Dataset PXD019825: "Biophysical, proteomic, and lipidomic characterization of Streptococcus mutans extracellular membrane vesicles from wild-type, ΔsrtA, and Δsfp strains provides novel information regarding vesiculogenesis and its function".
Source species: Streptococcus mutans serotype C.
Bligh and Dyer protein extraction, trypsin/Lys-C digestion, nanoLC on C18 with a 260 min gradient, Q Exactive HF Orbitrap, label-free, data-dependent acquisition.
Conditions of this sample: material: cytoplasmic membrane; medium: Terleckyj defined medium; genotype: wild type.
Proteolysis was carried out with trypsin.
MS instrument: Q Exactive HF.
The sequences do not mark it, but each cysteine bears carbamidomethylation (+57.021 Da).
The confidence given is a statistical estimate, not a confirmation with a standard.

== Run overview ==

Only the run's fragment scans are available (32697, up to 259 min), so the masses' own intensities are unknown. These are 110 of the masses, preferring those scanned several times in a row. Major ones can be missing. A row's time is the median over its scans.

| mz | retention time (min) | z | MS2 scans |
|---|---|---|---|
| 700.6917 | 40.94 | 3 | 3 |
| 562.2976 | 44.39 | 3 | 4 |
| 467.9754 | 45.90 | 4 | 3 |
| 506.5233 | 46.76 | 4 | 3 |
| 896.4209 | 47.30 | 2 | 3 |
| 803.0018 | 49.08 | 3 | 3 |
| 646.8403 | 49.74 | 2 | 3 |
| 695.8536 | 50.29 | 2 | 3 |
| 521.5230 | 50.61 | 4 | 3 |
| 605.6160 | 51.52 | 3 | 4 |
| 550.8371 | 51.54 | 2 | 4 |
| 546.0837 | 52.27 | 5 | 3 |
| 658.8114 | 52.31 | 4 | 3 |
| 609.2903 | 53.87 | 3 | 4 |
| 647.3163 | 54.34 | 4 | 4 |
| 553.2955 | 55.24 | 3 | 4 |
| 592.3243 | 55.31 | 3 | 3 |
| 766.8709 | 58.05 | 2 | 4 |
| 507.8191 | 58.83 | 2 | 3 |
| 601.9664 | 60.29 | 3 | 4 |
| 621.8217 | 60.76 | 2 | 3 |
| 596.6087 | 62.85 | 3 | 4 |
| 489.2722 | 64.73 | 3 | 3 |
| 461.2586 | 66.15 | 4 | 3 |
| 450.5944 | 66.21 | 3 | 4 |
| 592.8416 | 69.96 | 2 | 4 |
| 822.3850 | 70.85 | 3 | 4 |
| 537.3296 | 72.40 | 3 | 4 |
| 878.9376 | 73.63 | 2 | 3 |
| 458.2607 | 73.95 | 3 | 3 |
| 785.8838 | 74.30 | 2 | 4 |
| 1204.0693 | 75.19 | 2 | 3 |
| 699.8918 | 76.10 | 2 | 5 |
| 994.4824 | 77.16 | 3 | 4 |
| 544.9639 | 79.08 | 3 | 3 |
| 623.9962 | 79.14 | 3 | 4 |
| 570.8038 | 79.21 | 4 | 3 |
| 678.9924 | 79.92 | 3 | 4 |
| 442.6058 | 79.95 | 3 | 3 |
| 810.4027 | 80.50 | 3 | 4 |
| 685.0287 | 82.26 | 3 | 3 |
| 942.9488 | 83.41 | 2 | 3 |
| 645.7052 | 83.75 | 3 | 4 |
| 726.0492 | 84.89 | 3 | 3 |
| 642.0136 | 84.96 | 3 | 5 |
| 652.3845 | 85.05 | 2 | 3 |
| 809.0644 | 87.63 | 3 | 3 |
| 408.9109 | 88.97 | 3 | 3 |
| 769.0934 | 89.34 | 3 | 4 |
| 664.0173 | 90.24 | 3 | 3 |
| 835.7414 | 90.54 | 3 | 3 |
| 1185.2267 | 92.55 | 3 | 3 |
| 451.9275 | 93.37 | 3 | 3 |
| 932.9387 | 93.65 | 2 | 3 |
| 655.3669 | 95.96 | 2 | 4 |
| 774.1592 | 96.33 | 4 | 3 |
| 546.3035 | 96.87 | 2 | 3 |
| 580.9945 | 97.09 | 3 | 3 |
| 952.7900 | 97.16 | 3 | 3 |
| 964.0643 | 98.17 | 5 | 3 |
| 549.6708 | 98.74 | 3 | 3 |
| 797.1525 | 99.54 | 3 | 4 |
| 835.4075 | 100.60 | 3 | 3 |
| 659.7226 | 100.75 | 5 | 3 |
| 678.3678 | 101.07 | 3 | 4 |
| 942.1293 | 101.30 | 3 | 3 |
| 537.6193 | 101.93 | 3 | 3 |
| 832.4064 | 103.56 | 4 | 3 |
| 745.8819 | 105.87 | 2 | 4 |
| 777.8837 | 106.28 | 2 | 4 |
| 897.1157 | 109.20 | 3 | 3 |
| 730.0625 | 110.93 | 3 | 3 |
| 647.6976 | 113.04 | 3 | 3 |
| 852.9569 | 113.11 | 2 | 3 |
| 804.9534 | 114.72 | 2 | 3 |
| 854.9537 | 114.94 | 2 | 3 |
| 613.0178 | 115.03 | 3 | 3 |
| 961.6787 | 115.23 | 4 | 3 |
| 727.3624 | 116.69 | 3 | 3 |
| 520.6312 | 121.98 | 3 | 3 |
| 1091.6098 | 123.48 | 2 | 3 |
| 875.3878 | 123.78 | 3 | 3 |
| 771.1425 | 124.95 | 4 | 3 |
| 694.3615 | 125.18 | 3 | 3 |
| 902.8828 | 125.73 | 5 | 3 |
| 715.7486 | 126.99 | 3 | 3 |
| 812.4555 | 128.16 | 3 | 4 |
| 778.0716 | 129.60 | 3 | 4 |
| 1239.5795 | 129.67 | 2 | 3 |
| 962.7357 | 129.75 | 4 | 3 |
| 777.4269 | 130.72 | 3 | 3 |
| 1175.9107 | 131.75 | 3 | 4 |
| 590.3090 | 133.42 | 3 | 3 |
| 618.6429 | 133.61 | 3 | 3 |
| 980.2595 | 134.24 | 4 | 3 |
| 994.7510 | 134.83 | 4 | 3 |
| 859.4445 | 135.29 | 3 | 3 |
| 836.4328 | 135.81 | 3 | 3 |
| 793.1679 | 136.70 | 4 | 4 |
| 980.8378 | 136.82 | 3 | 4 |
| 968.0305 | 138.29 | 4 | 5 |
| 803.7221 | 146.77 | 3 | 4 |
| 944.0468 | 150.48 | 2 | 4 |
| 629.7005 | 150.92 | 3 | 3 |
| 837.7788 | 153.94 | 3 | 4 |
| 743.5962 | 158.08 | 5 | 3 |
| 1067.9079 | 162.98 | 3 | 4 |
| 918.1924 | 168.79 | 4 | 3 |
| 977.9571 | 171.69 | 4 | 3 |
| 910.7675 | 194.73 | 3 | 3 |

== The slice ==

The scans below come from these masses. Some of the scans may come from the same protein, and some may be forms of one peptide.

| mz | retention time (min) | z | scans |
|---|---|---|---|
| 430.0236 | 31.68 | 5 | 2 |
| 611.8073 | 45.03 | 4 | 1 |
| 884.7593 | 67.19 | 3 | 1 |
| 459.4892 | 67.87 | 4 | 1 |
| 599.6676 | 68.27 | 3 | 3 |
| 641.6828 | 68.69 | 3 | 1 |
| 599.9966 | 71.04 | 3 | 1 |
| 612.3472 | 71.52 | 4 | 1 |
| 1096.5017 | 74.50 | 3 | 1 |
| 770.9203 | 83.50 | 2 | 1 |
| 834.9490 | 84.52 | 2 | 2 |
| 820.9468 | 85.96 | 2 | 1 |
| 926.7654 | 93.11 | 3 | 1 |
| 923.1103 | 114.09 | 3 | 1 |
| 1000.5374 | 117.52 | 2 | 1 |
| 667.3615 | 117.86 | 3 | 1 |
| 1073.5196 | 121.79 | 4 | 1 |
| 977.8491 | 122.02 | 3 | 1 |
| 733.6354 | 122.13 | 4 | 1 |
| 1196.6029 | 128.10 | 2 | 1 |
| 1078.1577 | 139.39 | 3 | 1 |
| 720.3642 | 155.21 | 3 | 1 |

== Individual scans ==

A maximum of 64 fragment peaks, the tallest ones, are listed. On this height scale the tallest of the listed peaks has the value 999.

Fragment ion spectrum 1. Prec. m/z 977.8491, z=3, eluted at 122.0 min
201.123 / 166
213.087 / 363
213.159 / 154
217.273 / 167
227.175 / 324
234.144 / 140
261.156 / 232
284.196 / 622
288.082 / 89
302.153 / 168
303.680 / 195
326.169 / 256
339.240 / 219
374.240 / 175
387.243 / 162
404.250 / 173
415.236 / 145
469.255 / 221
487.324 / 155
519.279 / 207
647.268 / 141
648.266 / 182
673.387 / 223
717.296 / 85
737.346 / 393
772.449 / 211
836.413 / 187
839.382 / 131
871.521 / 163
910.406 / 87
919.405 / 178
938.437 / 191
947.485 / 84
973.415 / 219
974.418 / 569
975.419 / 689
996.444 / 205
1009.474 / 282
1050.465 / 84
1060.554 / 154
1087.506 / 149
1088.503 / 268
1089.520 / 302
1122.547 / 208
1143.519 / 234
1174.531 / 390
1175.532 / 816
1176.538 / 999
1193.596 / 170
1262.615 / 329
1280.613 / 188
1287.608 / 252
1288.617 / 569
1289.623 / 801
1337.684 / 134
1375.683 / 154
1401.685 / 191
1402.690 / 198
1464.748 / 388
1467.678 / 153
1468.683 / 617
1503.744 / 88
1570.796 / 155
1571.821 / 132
Peaks accounted for: 947.485 [y8] | 1060.554 [y9 +L] | 201.123 [b2 +LS]
Rank 1: LSFDDVVDKTGIAPHYILAMELDQLK
Match confidence: weak
Not ruled out: -

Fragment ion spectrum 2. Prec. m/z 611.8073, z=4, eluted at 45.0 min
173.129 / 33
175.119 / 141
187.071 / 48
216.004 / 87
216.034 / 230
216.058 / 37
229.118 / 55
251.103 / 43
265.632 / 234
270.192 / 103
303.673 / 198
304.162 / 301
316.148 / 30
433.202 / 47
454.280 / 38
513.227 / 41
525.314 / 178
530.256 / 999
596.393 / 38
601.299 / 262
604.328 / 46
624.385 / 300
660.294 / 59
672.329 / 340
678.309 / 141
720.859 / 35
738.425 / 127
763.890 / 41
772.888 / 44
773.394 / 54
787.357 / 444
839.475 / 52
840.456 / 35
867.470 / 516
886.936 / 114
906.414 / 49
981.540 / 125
Peaks accounted for: 175.119 [y1 +R] | 304.162 [y2 +E] | 433.202 [y3 +E] | 530.256 [y4 +P] | 265.632 [y4++] | 601.299 [y5 +A] | 672.329 [y6 +A] | 787.357 [y7 +D] | 270.192 [b2 +RL] | 454.280 [b4 +PS] | 525.314 [b5 +A] | 624.385 [b6 +V] | 738.425 [b7 +N] | 867.470 [b8 +Q(deam)] | 604.328 [b11++ +PKD] | 772.888 [b14++ +YSS] | 886.936 [b16++ +ID] | 513.227 [y4-NH3] | 720.859 [b13-NH3++] | 763.890 [b14-H2O++] | 839.475 [a8] | 187.071 [int. DA] | 229.118 [int. ID] | 251.103 [int. YS] | 316.148 [int. SID] | 678.309 [int. PKDYSS] | 773.394 [b14++ isotope]
Rank 1: RLPSAVNQ(deam)PKDYSSIDAAPEER
Match confidence: strong
Not ruled out: -

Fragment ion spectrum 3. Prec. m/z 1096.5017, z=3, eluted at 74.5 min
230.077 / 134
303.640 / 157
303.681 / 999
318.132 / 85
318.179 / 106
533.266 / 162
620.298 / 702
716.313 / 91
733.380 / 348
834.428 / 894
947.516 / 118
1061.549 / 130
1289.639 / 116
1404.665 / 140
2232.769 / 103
Peaks accounted for: 318.179 [y3 +NGK] | 533.266 [y5 +NT] | 620.298 [y6 +S] | 733.380 [y7 +L] | 834.428 [y8 +T] | 947.516 [y9 +I] | 1061.549 [y10 +N] | 1289.639 [y13 +GGN] | 1404.665 [y14 +D] | 230.077 [b2 +ND]
Rank 1: NDANSTTQSQTSITTDFADGGNNITLSNTNGK
Match confidence: strong
Not ruled out: -

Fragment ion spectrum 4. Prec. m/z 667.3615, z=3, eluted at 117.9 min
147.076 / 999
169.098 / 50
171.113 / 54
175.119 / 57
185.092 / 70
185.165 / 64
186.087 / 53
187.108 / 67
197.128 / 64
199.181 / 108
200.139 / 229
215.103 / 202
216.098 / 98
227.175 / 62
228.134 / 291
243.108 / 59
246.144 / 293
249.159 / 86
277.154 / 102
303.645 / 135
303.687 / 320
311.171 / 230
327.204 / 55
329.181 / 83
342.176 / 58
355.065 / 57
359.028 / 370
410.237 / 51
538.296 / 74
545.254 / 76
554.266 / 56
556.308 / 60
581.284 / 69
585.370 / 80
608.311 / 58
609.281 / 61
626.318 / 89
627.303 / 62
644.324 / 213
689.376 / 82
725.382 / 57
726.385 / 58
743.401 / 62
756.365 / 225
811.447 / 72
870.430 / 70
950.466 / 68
Peaks accounted for: 147.076 [y1 +Q] | 246.144 [y2 +V] | 215.103 [b2 +VD] | 644.324 [b6] | 228.134 [y2-H2O] | 329.181 [y3-H2O] | 556.308 [y5-H2O] | 626.318 [b6-H2O] | 627.303 [b6-NH3] | 725.382 [b7-H2O] | 187.108 [a2] | 243.108 [int. NAG] | 327.204 [int. NLV] | 342.176 [int. NIN]
Rank 1: VDTTNLVNAGLTNINLTVQ
Match confidence: strong
Not ruled out: -

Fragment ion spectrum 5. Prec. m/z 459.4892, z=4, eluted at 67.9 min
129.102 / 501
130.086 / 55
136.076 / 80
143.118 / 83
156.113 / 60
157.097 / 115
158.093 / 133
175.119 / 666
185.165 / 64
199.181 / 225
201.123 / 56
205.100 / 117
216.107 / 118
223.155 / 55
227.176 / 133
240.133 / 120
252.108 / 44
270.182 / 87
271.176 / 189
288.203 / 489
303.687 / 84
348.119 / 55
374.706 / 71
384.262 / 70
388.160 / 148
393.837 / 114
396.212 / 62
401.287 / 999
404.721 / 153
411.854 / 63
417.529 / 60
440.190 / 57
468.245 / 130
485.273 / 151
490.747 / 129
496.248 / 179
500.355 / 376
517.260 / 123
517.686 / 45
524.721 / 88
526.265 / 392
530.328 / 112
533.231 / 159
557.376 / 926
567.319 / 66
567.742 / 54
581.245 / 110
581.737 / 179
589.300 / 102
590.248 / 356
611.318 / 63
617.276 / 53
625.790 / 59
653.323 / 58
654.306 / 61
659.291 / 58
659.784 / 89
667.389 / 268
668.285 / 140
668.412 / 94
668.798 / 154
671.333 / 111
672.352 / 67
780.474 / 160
Peaks accounted for: 175.119 [y1 +R] | 288.203 [y2 +L] | 401.287 [y3 +L] | 500.355 [y4 +V] | 557.376 [y5 +G] | 490.747 [y9++] | 526.265 [y10++ +A] | 611.318 [y12++ +GI] | 485.273 [b4] | 671.333 [b6 +EG] | 533.231 [b10++] | 590.248 [b11++ +N] | 668.285 [b13++ +VG] | 158.093 [y1-NH3] | 271.176 [y2-NH3] | 384.262 [y3-NH3] | 517.260 [y10-H2O++] | 240.133 [b2-NH3] | 468.245 [b4-NH3] | 653.323 [b6-H2O] | 654.306 [b6-NH3] | 524.721 [b10-NH3++] | 581.245 [b11-H2O++] | 581.737 [b11-NH3++] | 659.291 [b13-H2O++] | 659.784 [b13-NH3++] | 129.102 [int. VG-CO] | 157.097 [int. VG] | 199.181 [int. LL-CO] | 227.176 [int. LL] | 270.182 [int. GVL]
Rank 1: KQLDEGIAGDNVGVLLR with a calcium ion in place of two protons (+37.947 Da); the site is not settled
Match confidence: strong
Not ruled out: -

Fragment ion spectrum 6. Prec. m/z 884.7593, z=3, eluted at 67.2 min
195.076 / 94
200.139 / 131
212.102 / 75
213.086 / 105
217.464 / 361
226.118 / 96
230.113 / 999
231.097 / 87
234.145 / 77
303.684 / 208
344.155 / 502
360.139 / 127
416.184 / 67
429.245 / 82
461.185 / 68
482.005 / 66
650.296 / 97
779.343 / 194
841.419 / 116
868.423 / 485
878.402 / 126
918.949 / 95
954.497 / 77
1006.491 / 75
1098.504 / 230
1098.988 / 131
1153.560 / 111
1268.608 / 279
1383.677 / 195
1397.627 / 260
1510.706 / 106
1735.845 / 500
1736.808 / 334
Peaks accounted for: 234.145 [y2 +SK] | 650.296 [y6] | 779.343 [y7 +E] | 878.402 [y8 +V] | 1006.491 [y9 +K] | 1153.560 [y10 +F] | 1268.608 [y11 +D] | 1397.627 [y12 +E] | 1510.706 [y13 +I] | 1735.845 [y15 +PQ] | 868.423 [y15++] | 918.949 [y16++ +T] | 1098.504 [y19++ +TEE] | 230.113 [b2 +TQ] | 344.155 [b3 +N] | 212.102 [b2-H2O] | 213.086 [b2-NH3] | 226.118 [int. PQ] | 231.097 [int. TE] | 360.139 [int. TEE] | 461.185 [int. TEET]
Rank 1: TQNITEETPQIEDFKVESEEASK
Match confidence: very strong
Not ruled out: -

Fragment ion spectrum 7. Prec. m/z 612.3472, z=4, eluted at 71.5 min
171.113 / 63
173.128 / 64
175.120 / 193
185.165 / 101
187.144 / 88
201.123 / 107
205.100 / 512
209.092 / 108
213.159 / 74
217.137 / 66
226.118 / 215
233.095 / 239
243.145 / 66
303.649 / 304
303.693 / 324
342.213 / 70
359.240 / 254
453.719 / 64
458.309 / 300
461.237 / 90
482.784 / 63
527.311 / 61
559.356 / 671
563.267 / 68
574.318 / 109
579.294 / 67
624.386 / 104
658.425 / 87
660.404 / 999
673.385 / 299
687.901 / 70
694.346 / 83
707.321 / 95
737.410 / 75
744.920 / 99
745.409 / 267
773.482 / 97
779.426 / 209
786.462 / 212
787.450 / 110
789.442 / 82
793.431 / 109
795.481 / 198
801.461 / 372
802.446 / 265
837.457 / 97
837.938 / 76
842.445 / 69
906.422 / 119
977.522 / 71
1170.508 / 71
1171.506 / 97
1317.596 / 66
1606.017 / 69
Peaks accounted for: 175.120 [y1 +R] | 359.240 [y3 +LA] | 458.309 [y4 +V] | 559.356 [y5 +T] | 660.404 [y6 +T] | 773.482 [y7 +I] | 171.113 [b2 +IG] | 793.431 [b8] | 837.457 [b17++] | 342.213 [y3-NH3]
Rank 1: IGTIGHVDHGKTTLTAAITTVLAR
Match confidence: strong
Not ruled out: -

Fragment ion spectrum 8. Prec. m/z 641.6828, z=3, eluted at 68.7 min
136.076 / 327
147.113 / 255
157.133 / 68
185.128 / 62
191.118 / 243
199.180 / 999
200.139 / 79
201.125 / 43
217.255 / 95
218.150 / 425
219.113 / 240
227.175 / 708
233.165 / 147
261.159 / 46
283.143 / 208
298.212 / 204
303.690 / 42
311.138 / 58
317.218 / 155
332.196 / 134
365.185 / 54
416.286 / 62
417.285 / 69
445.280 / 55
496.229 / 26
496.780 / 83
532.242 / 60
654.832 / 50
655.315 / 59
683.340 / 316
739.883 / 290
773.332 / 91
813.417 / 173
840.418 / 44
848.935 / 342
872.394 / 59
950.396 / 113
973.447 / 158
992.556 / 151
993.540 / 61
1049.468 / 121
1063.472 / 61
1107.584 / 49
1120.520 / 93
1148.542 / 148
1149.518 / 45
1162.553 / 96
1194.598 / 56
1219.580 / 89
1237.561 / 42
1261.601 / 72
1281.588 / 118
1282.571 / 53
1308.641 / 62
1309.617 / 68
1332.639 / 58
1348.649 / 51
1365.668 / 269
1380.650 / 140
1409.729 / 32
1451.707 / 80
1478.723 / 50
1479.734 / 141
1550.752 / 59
Peaks accounted for: 147.113 [y1 +K] | 218.150 [y2 +A] | 317.218 [y3 +V] | 416.286 [y4 +V] | 992.556 [y8] | 496.780 [y8++] | 1107.584 [y9 +D] | 1308.641 [y11 +NS] | 654.832 [y11++] | 1365.668 [y12 +G] | 683.340 [y12++] | 739.883 [y13++ +I] | 813.417 [y14++ +F] | 848.935 [y15++ +A] | 227.175 [b2 +LL] | 298.212 [b3 +A] | 445.280 [b4 +F] | 200.139 [y2-H2O] | 201.125 [y2-NH3] | 1348.649 [y12-NH3] | 840.418 [y15-NH3++] | 199.180 [a2] | 417.285 [a4] | 157.133 [int. LA-CO] | 185.128 [int. LA] | 191.118 [int. AF-CO] | 219.113 [int. AF] | 233.165 [int. FI-CO] | 261.159 [int. FI] | 332.196 [int. LAF] | 136.076 [immonium Y]
Rank 1: LLAFIGNSDYRQEVVAK
Match confidence: very strong
Not ruled out: -

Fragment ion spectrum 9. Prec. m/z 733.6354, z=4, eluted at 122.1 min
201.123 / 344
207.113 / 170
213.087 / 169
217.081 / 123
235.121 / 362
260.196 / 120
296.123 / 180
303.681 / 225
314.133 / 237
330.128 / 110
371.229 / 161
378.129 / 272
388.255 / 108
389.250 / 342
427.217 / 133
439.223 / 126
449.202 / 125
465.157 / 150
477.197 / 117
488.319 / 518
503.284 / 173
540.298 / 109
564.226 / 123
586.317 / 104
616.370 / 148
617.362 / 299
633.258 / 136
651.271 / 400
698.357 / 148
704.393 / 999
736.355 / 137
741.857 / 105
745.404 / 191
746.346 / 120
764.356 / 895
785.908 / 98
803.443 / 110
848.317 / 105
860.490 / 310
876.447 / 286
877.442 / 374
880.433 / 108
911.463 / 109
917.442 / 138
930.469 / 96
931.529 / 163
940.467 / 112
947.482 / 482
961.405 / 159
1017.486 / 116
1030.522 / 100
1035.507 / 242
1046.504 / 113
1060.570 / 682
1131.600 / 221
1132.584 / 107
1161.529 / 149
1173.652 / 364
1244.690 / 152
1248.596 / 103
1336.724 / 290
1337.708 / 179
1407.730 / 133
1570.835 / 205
Peaks accounted for: 260.196 [y2 +LK] | 388.255 [y3 +Q] | 503.284 [y4 +D] | 616.370 [y5 +L] | 745.404 [y6 +E] | 876.447 [y7 +M] | 947.482 [y8 +A] | 1060.570 [y9 +L] | 1173.652 [y10 +I] | 1336.724 [y11 +Y] | 1570.835 [y13 +PH] | 785.908 [y13++] | 201.123 [b2 +LS] | 371.229 [y3-NH3] | 930.469 [y8-NH3] | 330.128 [int. DDV] | 378.129 [int. FDD] | 465.157 [int. SFDD] | 477.197 [int. FDDV]
Rank 1: LSFDDVVDKTGIAPHYILAMELDQLK
Match confidence: strong
Not ruled out: -

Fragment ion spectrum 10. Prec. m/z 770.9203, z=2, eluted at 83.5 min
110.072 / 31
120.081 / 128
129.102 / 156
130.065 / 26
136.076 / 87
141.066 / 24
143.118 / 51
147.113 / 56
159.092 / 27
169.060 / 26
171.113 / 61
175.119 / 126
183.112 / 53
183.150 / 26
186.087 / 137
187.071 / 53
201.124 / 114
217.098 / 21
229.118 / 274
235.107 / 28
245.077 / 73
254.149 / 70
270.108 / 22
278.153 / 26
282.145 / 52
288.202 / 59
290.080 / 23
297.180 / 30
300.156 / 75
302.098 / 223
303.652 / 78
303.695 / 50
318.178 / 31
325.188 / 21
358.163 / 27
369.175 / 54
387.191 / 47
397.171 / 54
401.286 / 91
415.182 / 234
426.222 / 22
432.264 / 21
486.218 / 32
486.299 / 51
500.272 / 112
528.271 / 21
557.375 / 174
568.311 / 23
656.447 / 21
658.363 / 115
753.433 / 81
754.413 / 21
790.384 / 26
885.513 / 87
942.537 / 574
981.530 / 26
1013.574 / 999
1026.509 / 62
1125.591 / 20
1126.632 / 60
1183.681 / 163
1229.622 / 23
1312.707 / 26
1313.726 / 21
Against scan 5, the neutral mass is about 294.10 Da lighter. Shared peaks include scan 5's y1, y2, y3 and y5.
Peaks accounted for: 175.119 [y1 +R] | 288.202 [y2 +L] | 401.286 [y3 +L] | 557.375 [y5 +GV] | 656.447 [y6 +V] | 885.513 [y8 +DN] | 942.537 [y9 +G] | 1013.574 [y10 +A] | 1183.681 [y12 +GI] | 1312.707 [y13 +E] | 229.118 [b2 +LD] | 358.163 [b3 +E] | 415.182 [b4 +G] | 528.271 [b5 +I] | 397.171 [b4-H2O] | 201.124 [a2] | 500.272 [a5] | 143.118 [int. GI-CO] | 169.060 [int. EG-H2O] | 171.113 [int. GI] | 187.071 [int. EG] | 245.077 [int. DE] | 282.145 [int. EGI-H2O] | 300.156 [int. EGI] | 302.098 [int. DEG]
Rank 1: LDEGIAGDNVGVLLR
Match confidence: very strong
Not ruled out: -

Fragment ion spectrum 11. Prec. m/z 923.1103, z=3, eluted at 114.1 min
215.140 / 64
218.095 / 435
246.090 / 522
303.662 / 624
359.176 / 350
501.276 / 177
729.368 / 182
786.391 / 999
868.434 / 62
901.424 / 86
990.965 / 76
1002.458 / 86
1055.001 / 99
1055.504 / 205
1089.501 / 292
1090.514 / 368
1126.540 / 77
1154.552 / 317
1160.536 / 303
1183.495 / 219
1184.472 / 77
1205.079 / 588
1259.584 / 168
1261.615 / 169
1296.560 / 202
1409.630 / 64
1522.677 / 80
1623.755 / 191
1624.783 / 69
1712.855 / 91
Peaks accounted for: 501.276 [y4] | 729.368 [y6 +PM] | 786.391 [y7 +G] | 901.424 [y8 +D] | 1002.458 [y9 +T] | 1089.501 [y10 +S] | 1160.536 [y11 +A] | 1259.584 [y12 +V] | 990.965 [y19++] | 1055.001 [y20++ +Q] | 1090.514 [y21++ +A] | 1154.552 [y23++ +GA] | 1205.079 [y24++ +T] | 1261.615 [y25++ +I] | 246.090 [b2 +NM] | 359.176 [b3 +I] | 1183.495 [b12] | 1296.560 [b13 +I] | 1409.630 [b14 +L] | 218.095 [a2] | 215.140 [int. IT] | 1055.504 [y20++ isotope]
Rank 1: NMITGAAQMDGAILVVASTDGPMPQTR with a sodium ion in place of a proton (+21.982 Da); the site is not settled
Match confidence: strong
Not ruled out: -

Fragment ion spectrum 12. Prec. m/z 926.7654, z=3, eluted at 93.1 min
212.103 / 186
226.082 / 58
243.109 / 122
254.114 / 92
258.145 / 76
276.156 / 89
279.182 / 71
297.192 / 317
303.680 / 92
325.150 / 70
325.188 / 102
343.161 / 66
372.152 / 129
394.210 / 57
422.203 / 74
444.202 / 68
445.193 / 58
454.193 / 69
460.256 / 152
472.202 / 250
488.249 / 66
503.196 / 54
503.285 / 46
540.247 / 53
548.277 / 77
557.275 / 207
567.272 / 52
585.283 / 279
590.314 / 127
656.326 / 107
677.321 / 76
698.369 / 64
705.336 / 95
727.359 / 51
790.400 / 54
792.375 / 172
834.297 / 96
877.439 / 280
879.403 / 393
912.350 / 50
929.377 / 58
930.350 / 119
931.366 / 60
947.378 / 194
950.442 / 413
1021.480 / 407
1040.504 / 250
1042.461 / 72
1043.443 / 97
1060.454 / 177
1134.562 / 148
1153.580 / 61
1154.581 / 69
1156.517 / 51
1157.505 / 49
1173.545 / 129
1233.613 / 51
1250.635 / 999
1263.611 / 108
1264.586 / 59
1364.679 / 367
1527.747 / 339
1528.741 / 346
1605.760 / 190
Peaks accounted for: 276.156 [y2 +EK] | 503.285 [y4 +NI] | 590.314 [y5 +S] | 705.336 [y6 +D] | 792.375 [y7 +S] | 879.403 [y8 +S] | 950.442 [y9 +A] | 1021.480 [y10 +A] | 1134.562 [y11 +L] | 1263.611 [y12 +E] | 1605.760 [y16] | 243.109 [b2 +NQ] | 372.152 [b3 +E] | 503.196 [b4 +M] | 834.297 [b7 +SDE] | 947.378 [b8 +L] | 1060.454 [b9 +I] | 1173.545 [b10 +L] | 258.145 [y2-H2O] | 226.082 [b2-NH3] | 929.377 [b8-H2O] | 930.350 [b8-NH3] | 1042.461 [b9-H2O] | 1043.443 [b9-NH3] | 1156.517 [b10-NH3] | 343.161 [int. PSSA] | 445.193 [int. SDEL] | 472.202 [int. PSSAE]
Rank 1: NQEMSDELILPSSAELAASSDSNIEK
Match confidence: strong
Not ruled out: -

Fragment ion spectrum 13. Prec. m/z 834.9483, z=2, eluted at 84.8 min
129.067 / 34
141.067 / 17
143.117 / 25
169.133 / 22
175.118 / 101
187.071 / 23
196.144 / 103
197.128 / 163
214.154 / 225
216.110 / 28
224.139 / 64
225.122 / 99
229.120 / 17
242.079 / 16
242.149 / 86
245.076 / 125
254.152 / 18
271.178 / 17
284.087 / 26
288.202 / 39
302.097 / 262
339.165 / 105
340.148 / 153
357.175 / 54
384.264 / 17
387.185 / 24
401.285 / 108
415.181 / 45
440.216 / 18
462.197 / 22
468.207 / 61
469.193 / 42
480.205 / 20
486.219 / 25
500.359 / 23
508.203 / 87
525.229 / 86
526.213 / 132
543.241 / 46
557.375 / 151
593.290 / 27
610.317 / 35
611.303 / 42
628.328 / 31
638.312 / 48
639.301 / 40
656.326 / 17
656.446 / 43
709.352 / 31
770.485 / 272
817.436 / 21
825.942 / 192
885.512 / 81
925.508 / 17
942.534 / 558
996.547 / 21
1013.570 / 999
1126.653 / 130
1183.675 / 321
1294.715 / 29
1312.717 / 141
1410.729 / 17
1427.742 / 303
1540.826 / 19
Against scan 10, the neutral mass is about 128.06 Da heavier. Recurring here: scan 10's y3, y5, y6, y8, y9, y10, y12 and y13. Shifted by that mass: that scan's b2 to 357.175 (b3 here), b3 to 486.219 (b4 here), b4 to 543.241 (b5 here), b5 to 656.326 (b6 here).
Peaks accounted for: 175.118 [y1 +R] | 288.202 [y2 +L] | 401.285 [y3 +L] | 500.359 [y4 +V] | 557.375 [y5 +G] | 656.446 [y6 +V] | 770.485 [y7 +N] | 885.512 [y8 +D] | 942.534 [y9 +G] | 1013.570 [y10 +A] | 1126.653 [y11 +I] | 1183.675 [y12 +G] | 1312.717 [y13 +E] | 1427.742 [y14 +D] | 1540.826 [y15 +L] | 242.149 [b2 +QL] | 357.175 [b3 +D] | 486.219 [b4 +E] | 543.241 [b5 +G] | 656.326 [b6 +I] | 271.178 [y2-NH3] | 925.508 [y9-NH3] | 996.547 [y10-NH3] | 1294.715 [y13-H2O] | 1410.729 [y14-NH3] | 224.139 [b2-H2O] | 225.122 [b2-NH3] | 339.165 [b3-H2O] | 340.148 [b3-NH3] | 468.207 [b4-H2O] | 469.193 [b4-NH3] | 525.229 [b5-H2O] | 526.213 [b5-NH3] | 638.312 [b6-H2O] | 639.301 [b6-NH3] | 709.352 [b7-H2O] | 214.154 [a2] | 628.328 [a6] | 825.942 [precursor-H2O++] | 187.071 [int. EG] | 245.076 [int. DE] | 284.087 [int. DEG-H2O] | 302.097 [int. DEG] | 415.181 [int. LDEG]
Rank 1: QLDEGIAGDNVGVLLR
Match confidence: very strong
Not ruled out: -

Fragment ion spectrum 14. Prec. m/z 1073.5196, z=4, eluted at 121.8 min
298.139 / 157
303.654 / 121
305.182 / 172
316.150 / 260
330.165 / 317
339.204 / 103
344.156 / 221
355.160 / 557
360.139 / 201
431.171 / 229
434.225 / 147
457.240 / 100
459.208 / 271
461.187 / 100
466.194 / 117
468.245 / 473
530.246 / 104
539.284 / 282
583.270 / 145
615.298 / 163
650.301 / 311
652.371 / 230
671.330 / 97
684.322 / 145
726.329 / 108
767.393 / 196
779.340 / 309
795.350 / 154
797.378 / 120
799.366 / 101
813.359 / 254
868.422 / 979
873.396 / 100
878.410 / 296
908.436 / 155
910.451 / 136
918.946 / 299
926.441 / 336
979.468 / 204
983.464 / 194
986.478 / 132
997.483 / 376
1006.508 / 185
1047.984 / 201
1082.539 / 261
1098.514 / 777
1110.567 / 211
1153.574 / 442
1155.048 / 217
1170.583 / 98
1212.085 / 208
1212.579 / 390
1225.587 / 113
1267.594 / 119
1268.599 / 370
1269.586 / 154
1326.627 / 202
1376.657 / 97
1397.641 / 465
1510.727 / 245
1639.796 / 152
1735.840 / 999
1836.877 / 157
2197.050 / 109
Against scan 6, this peptide measures about 1638.79 Da heavier. Recurring here: that scan's y10, y11, y12, y13, y15, y15++, y16++ and y19++.
Peaks accounted for: 305.182 [y3 +ASK] | 434.225 [y4 +E] | 650.301 [y6 +SE] | 779.340 [y7 +E] | 878.410 [y8 +V] | 1006.508 [y9 +K] | 1153.574 [y10 +F] | 1268.599 [y11 +D] | 1397.641 [y12 +E] | 1510.727 [y13 +I] | 1735.840 [y15 +PQ] | 868.422 [y15++] | 1836.877 [y16 +T] | 918.946 [y16++] | 983.464 [y17++ +E] | 1047.984 [y18++ +E] | 1098.514 [y19++ +T] | 1155.048 [y20++ +I] | 1212.085 [y21++ +N] | 1326.627 [y23++ +TQ] | 330.165 [b3 +SIE] | 459.208 [b4 +E] | 684.322 [b6 +PQ] | 813.359 [b7 +E] | 926.441 [b8 +L] | 997.483 [b9 +A] | 1110.567 [b10 +I] | 1225.587 [b11 +D] | 1639.796 [b15] | 1267.594 [y22-NH3++] | 795.350 [b7-H2O] | 908.436 [b8-H2O] | 979.468 [b9-H2O] | 298.139 [int. IDS-H2O] | 316.150 [int. IDS] | 339.204 [int. PQI] | 344.156 [int. TQN] | 355.160 [int. EPQ] | 360.139 [int. TEE] | 457.240 [int. TQNI] | 461.187 [int. TEET] | 468.245 [int. PQEL] | 539.284 [int. PQELA] | 583.270 [int. PQIED] | 1212.579 [y21++ isotope]
Rank 1: SIEEPQELAIDSLDVTQNITEETPQIEDFKVESEEASK
Match confidence: very strong
Not ruled out: -

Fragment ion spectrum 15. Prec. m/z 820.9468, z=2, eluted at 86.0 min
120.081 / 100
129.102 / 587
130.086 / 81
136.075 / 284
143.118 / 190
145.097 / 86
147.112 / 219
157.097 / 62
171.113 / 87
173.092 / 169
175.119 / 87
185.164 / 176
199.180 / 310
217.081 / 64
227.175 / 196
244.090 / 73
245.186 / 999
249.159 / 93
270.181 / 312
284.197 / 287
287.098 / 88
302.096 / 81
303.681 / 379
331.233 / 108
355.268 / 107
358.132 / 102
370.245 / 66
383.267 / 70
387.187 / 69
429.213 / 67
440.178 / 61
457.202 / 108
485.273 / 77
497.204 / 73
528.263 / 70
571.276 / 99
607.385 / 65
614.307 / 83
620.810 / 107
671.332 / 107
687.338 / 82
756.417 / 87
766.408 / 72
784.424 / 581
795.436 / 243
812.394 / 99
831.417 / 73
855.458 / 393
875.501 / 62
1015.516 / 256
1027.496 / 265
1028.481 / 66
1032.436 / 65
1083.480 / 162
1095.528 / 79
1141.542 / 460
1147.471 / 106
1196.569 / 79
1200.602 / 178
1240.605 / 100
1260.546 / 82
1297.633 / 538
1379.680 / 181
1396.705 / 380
Peaks accounted for: 245.186 [y2 +LL] | 370.245 [b3 +KQL] | 485.273 [b4 +D] | 614.307 [b5 +E] | 671.332 [b6 +G] | 784.424 [b7 +I] | 855.458 [b8 +A] | 1027.496 [b10 +GD] | 1141.542 [b11 +N] | 571.276 [b11++] | 1240.605 [b12 +V] | 620.810 [b12++] | 1297.633 [b13 +G] | 1396.705 [b14 +V] | 227.175 [y2-H2O] | 383.267 [y4-H2O] | 766.408 [b7-H2O] | 1379.680 [b14-NH3] | 756.417 [a7] | 129.102 [int. VG-CO] | 143.118 [int. GI-CO] | 157.097 [int. VG] | 171.113 [int. GI] | 244.090 [int. AGD] | 270.181 [int. GVL] | 287.098 [int. GDN] | 302.096 [int. DEG] | 358.132 [int. AGDN]
Rank 1: KQLDEGIAGDNVGVLL
Match confidence: very strong
Not ruled out: -

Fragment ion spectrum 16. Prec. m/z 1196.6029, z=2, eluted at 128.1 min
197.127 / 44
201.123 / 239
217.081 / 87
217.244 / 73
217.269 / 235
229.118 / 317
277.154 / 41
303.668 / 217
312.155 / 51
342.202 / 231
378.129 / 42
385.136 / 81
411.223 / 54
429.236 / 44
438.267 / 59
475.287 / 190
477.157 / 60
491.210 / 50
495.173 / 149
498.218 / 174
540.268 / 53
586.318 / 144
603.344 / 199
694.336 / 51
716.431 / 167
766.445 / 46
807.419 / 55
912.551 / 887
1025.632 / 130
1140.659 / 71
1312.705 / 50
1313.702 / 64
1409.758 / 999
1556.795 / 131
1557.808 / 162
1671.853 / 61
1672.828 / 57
Peaks accounted for: 475.287 [y5] | 603.344 [y6 +Q] | 716.431 [y7 +I] | 912.551 [y9 +PV] | 1025.632 [y10 +I] | 1140.659 [y11 +D] | 1312.705 [y13 +GD] | 1409.758 [y14 +P] | 1671.853 [y16 +DF] | 229.118 [b2 +DL] | 342.202 [b3 +L] | 429.236 [b4 +S] | 586.318 [y6-NH3] | 411.223 [b4-H2O] | 540.268 [b5-H2O] | 201.123 [a2] | 197.127 [int. PV] | 217.081 [int. SE] | 385.136 [int. PGDD] | 438.267 [int. PVIQ] | 495.173 [int. SEYD] | 498.218 [int. PGDDI] | 1313.702 [y13 isotope]
Rank 1: DLLSEYDFPGDDIPVIQGSALK
Match confidence: very strong
Not ruled out: -

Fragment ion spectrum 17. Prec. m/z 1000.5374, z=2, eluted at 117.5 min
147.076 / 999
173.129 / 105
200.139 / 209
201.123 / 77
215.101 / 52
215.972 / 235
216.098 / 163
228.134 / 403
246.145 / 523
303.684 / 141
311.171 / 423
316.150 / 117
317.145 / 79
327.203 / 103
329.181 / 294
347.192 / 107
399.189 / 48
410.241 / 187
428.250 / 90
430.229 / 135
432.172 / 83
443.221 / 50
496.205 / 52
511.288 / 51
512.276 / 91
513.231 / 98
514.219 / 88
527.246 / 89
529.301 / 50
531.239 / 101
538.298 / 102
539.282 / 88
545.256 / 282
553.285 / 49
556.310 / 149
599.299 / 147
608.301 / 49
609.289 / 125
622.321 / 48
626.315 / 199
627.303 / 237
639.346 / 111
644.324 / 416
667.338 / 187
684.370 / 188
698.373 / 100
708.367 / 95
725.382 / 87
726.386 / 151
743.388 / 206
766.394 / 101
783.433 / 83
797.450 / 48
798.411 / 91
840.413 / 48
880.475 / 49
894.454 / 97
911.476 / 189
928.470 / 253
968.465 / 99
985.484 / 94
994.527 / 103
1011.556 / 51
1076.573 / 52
The same neutral mass as scan 4, in a different charge state and at about the same time. Recurring here: that scan's b2, b6, y1 and y2.
Peaks accounted for: 147.076 [y1 +Q] | 246.145 [y2 +V] | 347.192 [y3 +T] | 215.101 [b2 +VD] | 316.150 [b3 +T] | 531.239 [b5 +TN] | 644.324 [b6 +L] | 743.388 [b7 +V] | 928.470 [b9 +NA] | 985.484 [b10 +G] | 228.134 [y2-H2O] | 329.181 [y3-H2O] | 556.310 [y5-H2O] | 783.433 [y7-H2O] | 399.189 [b4-H2O] | 513.231 [b5-H2O] | 514.219 [b5-NH3] | 626.315 [b6-H2O] | 627.303 [b6-NH3] | 725.382 [b7-H2O] | 840.413 [b8-NH3] | 968.465 [b10-NH3] | 173.129 [int. TV-CO] | 201.123 [int. TV] | 216.098 [int. TN] | 317.145 [int. TTN] | 327.203 [int. NLV] | 428.250 [int. TNLV] | 430.229 [int. TTNL] | 432.172 [int. DTTN] | 443.221 [int. TNIN]
Rank 1: VDTTNLVNAGLTNINLTVQ
Match confidence: very strong
Not ruled out: -

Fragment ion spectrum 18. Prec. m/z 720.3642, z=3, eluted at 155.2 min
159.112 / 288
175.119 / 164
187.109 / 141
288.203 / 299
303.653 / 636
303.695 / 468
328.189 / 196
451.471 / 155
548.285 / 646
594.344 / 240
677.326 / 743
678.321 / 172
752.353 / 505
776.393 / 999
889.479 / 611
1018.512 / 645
Peaks accounted for: 175.119 [y1 +R] | 288.203 [y2 +I] | 548.285 [y4 +ME] | 677.326 [y5 +E] | 776.393 [y6 +V] | 889.479 [y7 +L] | 1018.512 [y8 +E] | 328.189 [b3 +VDL] | 187.109 [a2]
Rank 1: VDLVDDEELLELVEMEIR
Match confidence: strong
Not ruled out: -

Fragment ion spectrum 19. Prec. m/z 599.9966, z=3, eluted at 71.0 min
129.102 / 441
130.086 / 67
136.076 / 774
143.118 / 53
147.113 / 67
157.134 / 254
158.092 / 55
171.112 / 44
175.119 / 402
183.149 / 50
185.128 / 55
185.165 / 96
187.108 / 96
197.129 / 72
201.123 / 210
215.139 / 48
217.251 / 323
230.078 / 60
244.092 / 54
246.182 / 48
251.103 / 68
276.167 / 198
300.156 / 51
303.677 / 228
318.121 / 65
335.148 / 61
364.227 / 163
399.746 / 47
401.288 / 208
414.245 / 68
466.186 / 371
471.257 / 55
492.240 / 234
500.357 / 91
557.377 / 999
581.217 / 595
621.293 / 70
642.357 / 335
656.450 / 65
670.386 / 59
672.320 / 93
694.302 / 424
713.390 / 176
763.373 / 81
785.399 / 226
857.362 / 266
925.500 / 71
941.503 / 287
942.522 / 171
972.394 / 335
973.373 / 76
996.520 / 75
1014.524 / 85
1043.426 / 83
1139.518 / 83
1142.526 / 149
Relative to scan 5, the neutral mass is about 36.96 Da lighter. Recurring here: scan 5's y1, y3, y4 and y5.
Peaks accounted for: 175.119 [y1 +R] | 401.288 [y3 +LL] | 500.357 [y4 +V] | 557.377 [y5 +G] | 656.450 [y6 +V] | 942.522 [y9 +GDN] | 672.320 [b6] | 785.399 [b7 +I] | 1142.526 [b11] | 621.293 [b12++ +V] | 158.092 [y1-NH3] | 925.500 [y9-NH3] | 244.092 [int. AGD] | 300.156 [int. EGI]
Rank 1: KQ(deam)LDEGIAGDNVGVLLR
Match confidence: strong
Not ruled out: -

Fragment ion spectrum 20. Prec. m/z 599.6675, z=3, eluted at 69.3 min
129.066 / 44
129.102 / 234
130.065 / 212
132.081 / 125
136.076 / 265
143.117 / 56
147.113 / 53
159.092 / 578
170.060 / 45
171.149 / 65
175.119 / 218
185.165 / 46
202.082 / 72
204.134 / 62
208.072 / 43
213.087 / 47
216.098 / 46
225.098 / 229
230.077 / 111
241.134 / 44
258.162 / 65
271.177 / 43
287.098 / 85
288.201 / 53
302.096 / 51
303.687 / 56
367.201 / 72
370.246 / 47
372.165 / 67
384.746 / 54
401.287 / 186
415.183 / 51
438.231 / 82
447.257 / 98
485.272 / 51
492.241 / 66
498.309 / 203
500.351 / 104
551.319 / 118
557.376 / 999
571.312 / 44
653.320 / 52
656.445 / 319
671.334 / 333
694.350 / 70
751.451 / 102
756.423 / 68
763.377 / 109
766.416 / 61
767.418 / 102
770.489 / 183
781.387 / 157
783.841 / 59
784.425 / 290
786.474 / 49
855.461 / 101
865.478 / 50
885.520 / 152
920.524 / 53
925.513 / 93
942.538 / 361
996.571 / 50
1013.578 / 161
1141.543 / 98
Relative to scan 19, the neutral mass is about 0.99 Da lighter. The peaks in common include that scan's y1, y3, y4, y5, y6 and y9. Moved by the same mass: scan 19's b6 to 671.334, b7 to 784.425, b11 to 1141.543.
Peaks accounted for: 175.119 [y1 +R] | 288.201 [y2 +L] | 401.287 [y3 +L] | 500.351 [y4 +V] | 557.376 [y5 +G] | 656.445 [y6 +V] | 770.489 [y7 +N] | 885.520 [y8 +D] | 942.538 [y9 +G] | 1013.578 [y10 +A] | 370.246 [b3 +KQL] | 485.272 [b4 +D] | 671.334 [b6 +EG] | 784.425 [b7 +I] | 855.461 [b8 +A] | 1141.543 [b11 +GDN] | 271.177 [y2-NH3] | 925.513 [y9-NH3] | 653.320 [b6-H2O] | 766.416 [b7-H2O] | 756.423 [a7] | 129.066 [int. AG] | 202.082 [int. DN-CO] | 230.077 [int. DN] | 287.098 [int. GDN] | 302.096 [int. DEG] | 415.183 [int. LDEG]
Rank 1: KQLDEGIAGDNVGVLLR
Match confidence: very strong
Not ruled out: -

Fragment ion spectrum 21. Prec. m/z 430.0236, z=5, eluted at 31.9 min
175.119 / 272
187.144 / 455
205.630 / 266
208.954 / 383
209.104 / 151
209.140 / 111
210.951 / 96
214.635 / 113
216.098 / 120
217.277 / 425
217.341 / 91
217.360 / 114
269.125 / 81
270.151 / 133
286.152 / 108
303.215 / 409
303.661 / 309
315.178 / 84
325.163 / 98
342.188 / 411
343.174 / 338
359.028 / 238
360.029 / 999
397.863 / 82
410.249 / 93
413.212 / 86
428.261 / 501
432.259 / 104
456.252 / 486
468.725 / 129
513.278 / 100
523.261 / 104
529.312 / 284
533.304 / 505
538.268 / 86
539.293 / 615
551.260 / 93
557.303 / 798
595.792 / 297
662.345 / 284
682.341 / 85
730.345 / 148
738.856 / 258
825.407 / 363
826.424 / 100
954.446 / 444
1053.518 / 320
Peaks accounted for: 175.119 [y1 +R] | 303.215 [y2 +K] | 432.259 [y3 +E] | 533.304 [y4 +T] | 662.345 [y5 +E] | 825.407 [y6 +Y] | 413.212 [y6++] | 954.446 [y7 +E] | 1053.518 [y8 +V] | 595.792 [y9++ +H] | 738.856 [y12++ +NTA] | 286.152 [b2 +ER] | 343.174 [b3 +G] | 456.252 [b4 +I] | 557.303 [b5 +T] | 468.725 [y7-H2O++] | 730.345 [y12-NH3++] | 269.125 [b2-NH3] | 325.163 [b3-H2O] | 539.293 [b5-H2O] | 270.151 [b5-H2O++] | 315.178 [a3] | 428.261 [a4] | 529.312 [a5] | 209.104 [int. AH] | 216.098 [int. NT]
Rank 1: ERGITINTAHVEYETEKR
Match confidence: very strong
Not ruled out: -

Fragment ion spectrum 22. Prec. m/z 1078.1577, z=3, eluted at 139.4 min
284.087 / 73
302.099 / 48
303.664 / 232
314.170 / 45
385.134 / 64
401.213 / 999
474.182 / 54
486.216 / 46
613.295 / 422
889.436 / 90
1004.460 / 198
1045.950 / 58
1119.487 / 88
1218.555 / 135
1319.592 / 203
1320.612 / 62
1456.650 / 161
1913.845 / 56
Peaks accounted for: 401.213 [y3 +PER] | 613.295 [y5 +PD] | 889.436 [y7 +YI] | 1004.460 [y8 +D] | 1119.487 [y9 +D] | 1218.555 [y10 +V] | 1319.592 [y11 +T] | 1456.650 [y12 +H] | 314.170 [b3 +ALE] | 486.216 [b5 +GD] | 1913.845 [b17]
Rank 1: ALEGDTAQEDIIM(ox)ELMHTVDDYIPDPER
Match confidence: moderate
Not ruled out: ALEGDTAQEDIIMELM(ox)HTVDDYIPDPER (very weak)

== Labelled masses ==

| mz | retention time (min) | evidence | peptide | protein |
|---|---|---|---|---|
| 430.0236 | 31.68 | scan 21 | ERGITINTAHVEYETEKR | tuf |
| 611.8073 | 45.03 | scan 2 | RLPSAVNQ(deam)PKDYSSIDAAPEER | tuf |
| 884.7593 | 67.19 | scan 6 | TQNITEETPQIEDFKVESEEASK | Helix-turn-helix domain-containing protein (A0AAX1K288) |
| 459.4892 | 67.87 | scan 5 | KQLDEGIAGDNVGVLLR plus a calcium ion in place of two protons (+37.947 Da), site not determined | tuf |
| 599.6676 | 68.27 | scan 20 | KQLDEGIAGDNVGVLLR | tuf |
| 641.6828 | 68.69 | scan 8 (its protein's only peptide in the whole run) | LLAFIGNSDYRQEVVAK | rgpG (rests on one peptide) |
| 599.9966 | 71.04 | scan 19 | KQ(deam)LDEGIAGDNVGVLLR | tuf |
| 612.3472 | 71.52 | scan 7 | IGTIGHVDHGKTTLTAAITTVLAR | tuf |
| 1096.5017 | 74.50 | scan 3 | NDANSTTQSQTSITTDFADGGNNITLSNTNGK | Helix-turn-helix domain-containing protein (A0AAX1K288) |
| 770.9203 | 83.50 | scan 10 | LDEGIAGDNVGVLLR | tuf |
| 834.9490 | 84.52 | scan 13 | QLDEGIAGDNVGVLLR | tuf |
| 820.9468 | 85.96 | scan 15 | KQLDEGIAGDNVGVLL | tuf |
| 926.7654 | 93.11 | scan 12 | NQEMSDELILPSSAELAASSDSNIEK | Helix-turn-helix domain-containing protein (A0AAX1K288) |
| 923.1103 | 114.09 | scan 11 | NMITGAAQMDGAILVVASTDGPMPQTR plus a sodium ion in place of a proton (+21.982 Da), site not determined | tuf |
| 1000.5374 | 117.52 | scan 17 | VDTTNLVNAGLTNINLTVQ | Helix-turn-helix domain-containing protein (A0AAX1K288) |
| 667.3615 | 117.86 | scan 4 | VDTTNLVNAGLTNINLTVQ | Helix-turn-helix domain-containing protein (A0AAX1K288) |
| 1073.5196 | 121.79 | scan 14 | SIEEPQELAIDSLDVTQNITEETPQIEDFKVESEEASK | Helix-turn-helix domain-containing protein (A0AAX1K288) |
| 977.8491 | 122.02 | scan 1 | LSFDDVVDKTGIAPHYILAMELDQLK (uncertain) | Helix-turn-helix domain-containing protein (A0AAX1K288), if the peptide is right |
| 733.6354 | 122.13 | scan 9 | LSFDDVVDKTGIAPHYILAMELDQLK | Helix-turn-helix domain-containing protein (A0AAX1K288) |
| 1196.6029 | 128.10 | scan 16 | DLLSEYDFPGDDIPVIQGSALK | tuf |
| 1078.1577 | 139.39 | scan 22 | ALEGDTAQEDIIM(ox)ELMHTVDDYIPDPER (site uncertain) | tuf |
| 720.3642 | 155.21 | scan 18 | VDLVDDEELLELVEMEIR | tuf |

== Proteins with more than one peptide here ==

- Scans 2, 5, 7, 10, 11, 13, 15, 16, 18, 19, 20, 21 and 22: 11 peptides of Elongation factor Tu (tuf, P72483). These scans cover residues 15-78, 94-120, 141-208 and 268-284 of its 398 residues.
- Scans 3, 4, 6, 9, 12, 14 and 17: 6 peptides of Helix-turn-helix domain-containing protein (IGS65_007530, A0AAX1K288). These scans cover residues 17-42, 73-98, 104-141, 210-241 and 307-325 of its 325 residues. Scan 1 may belong here too.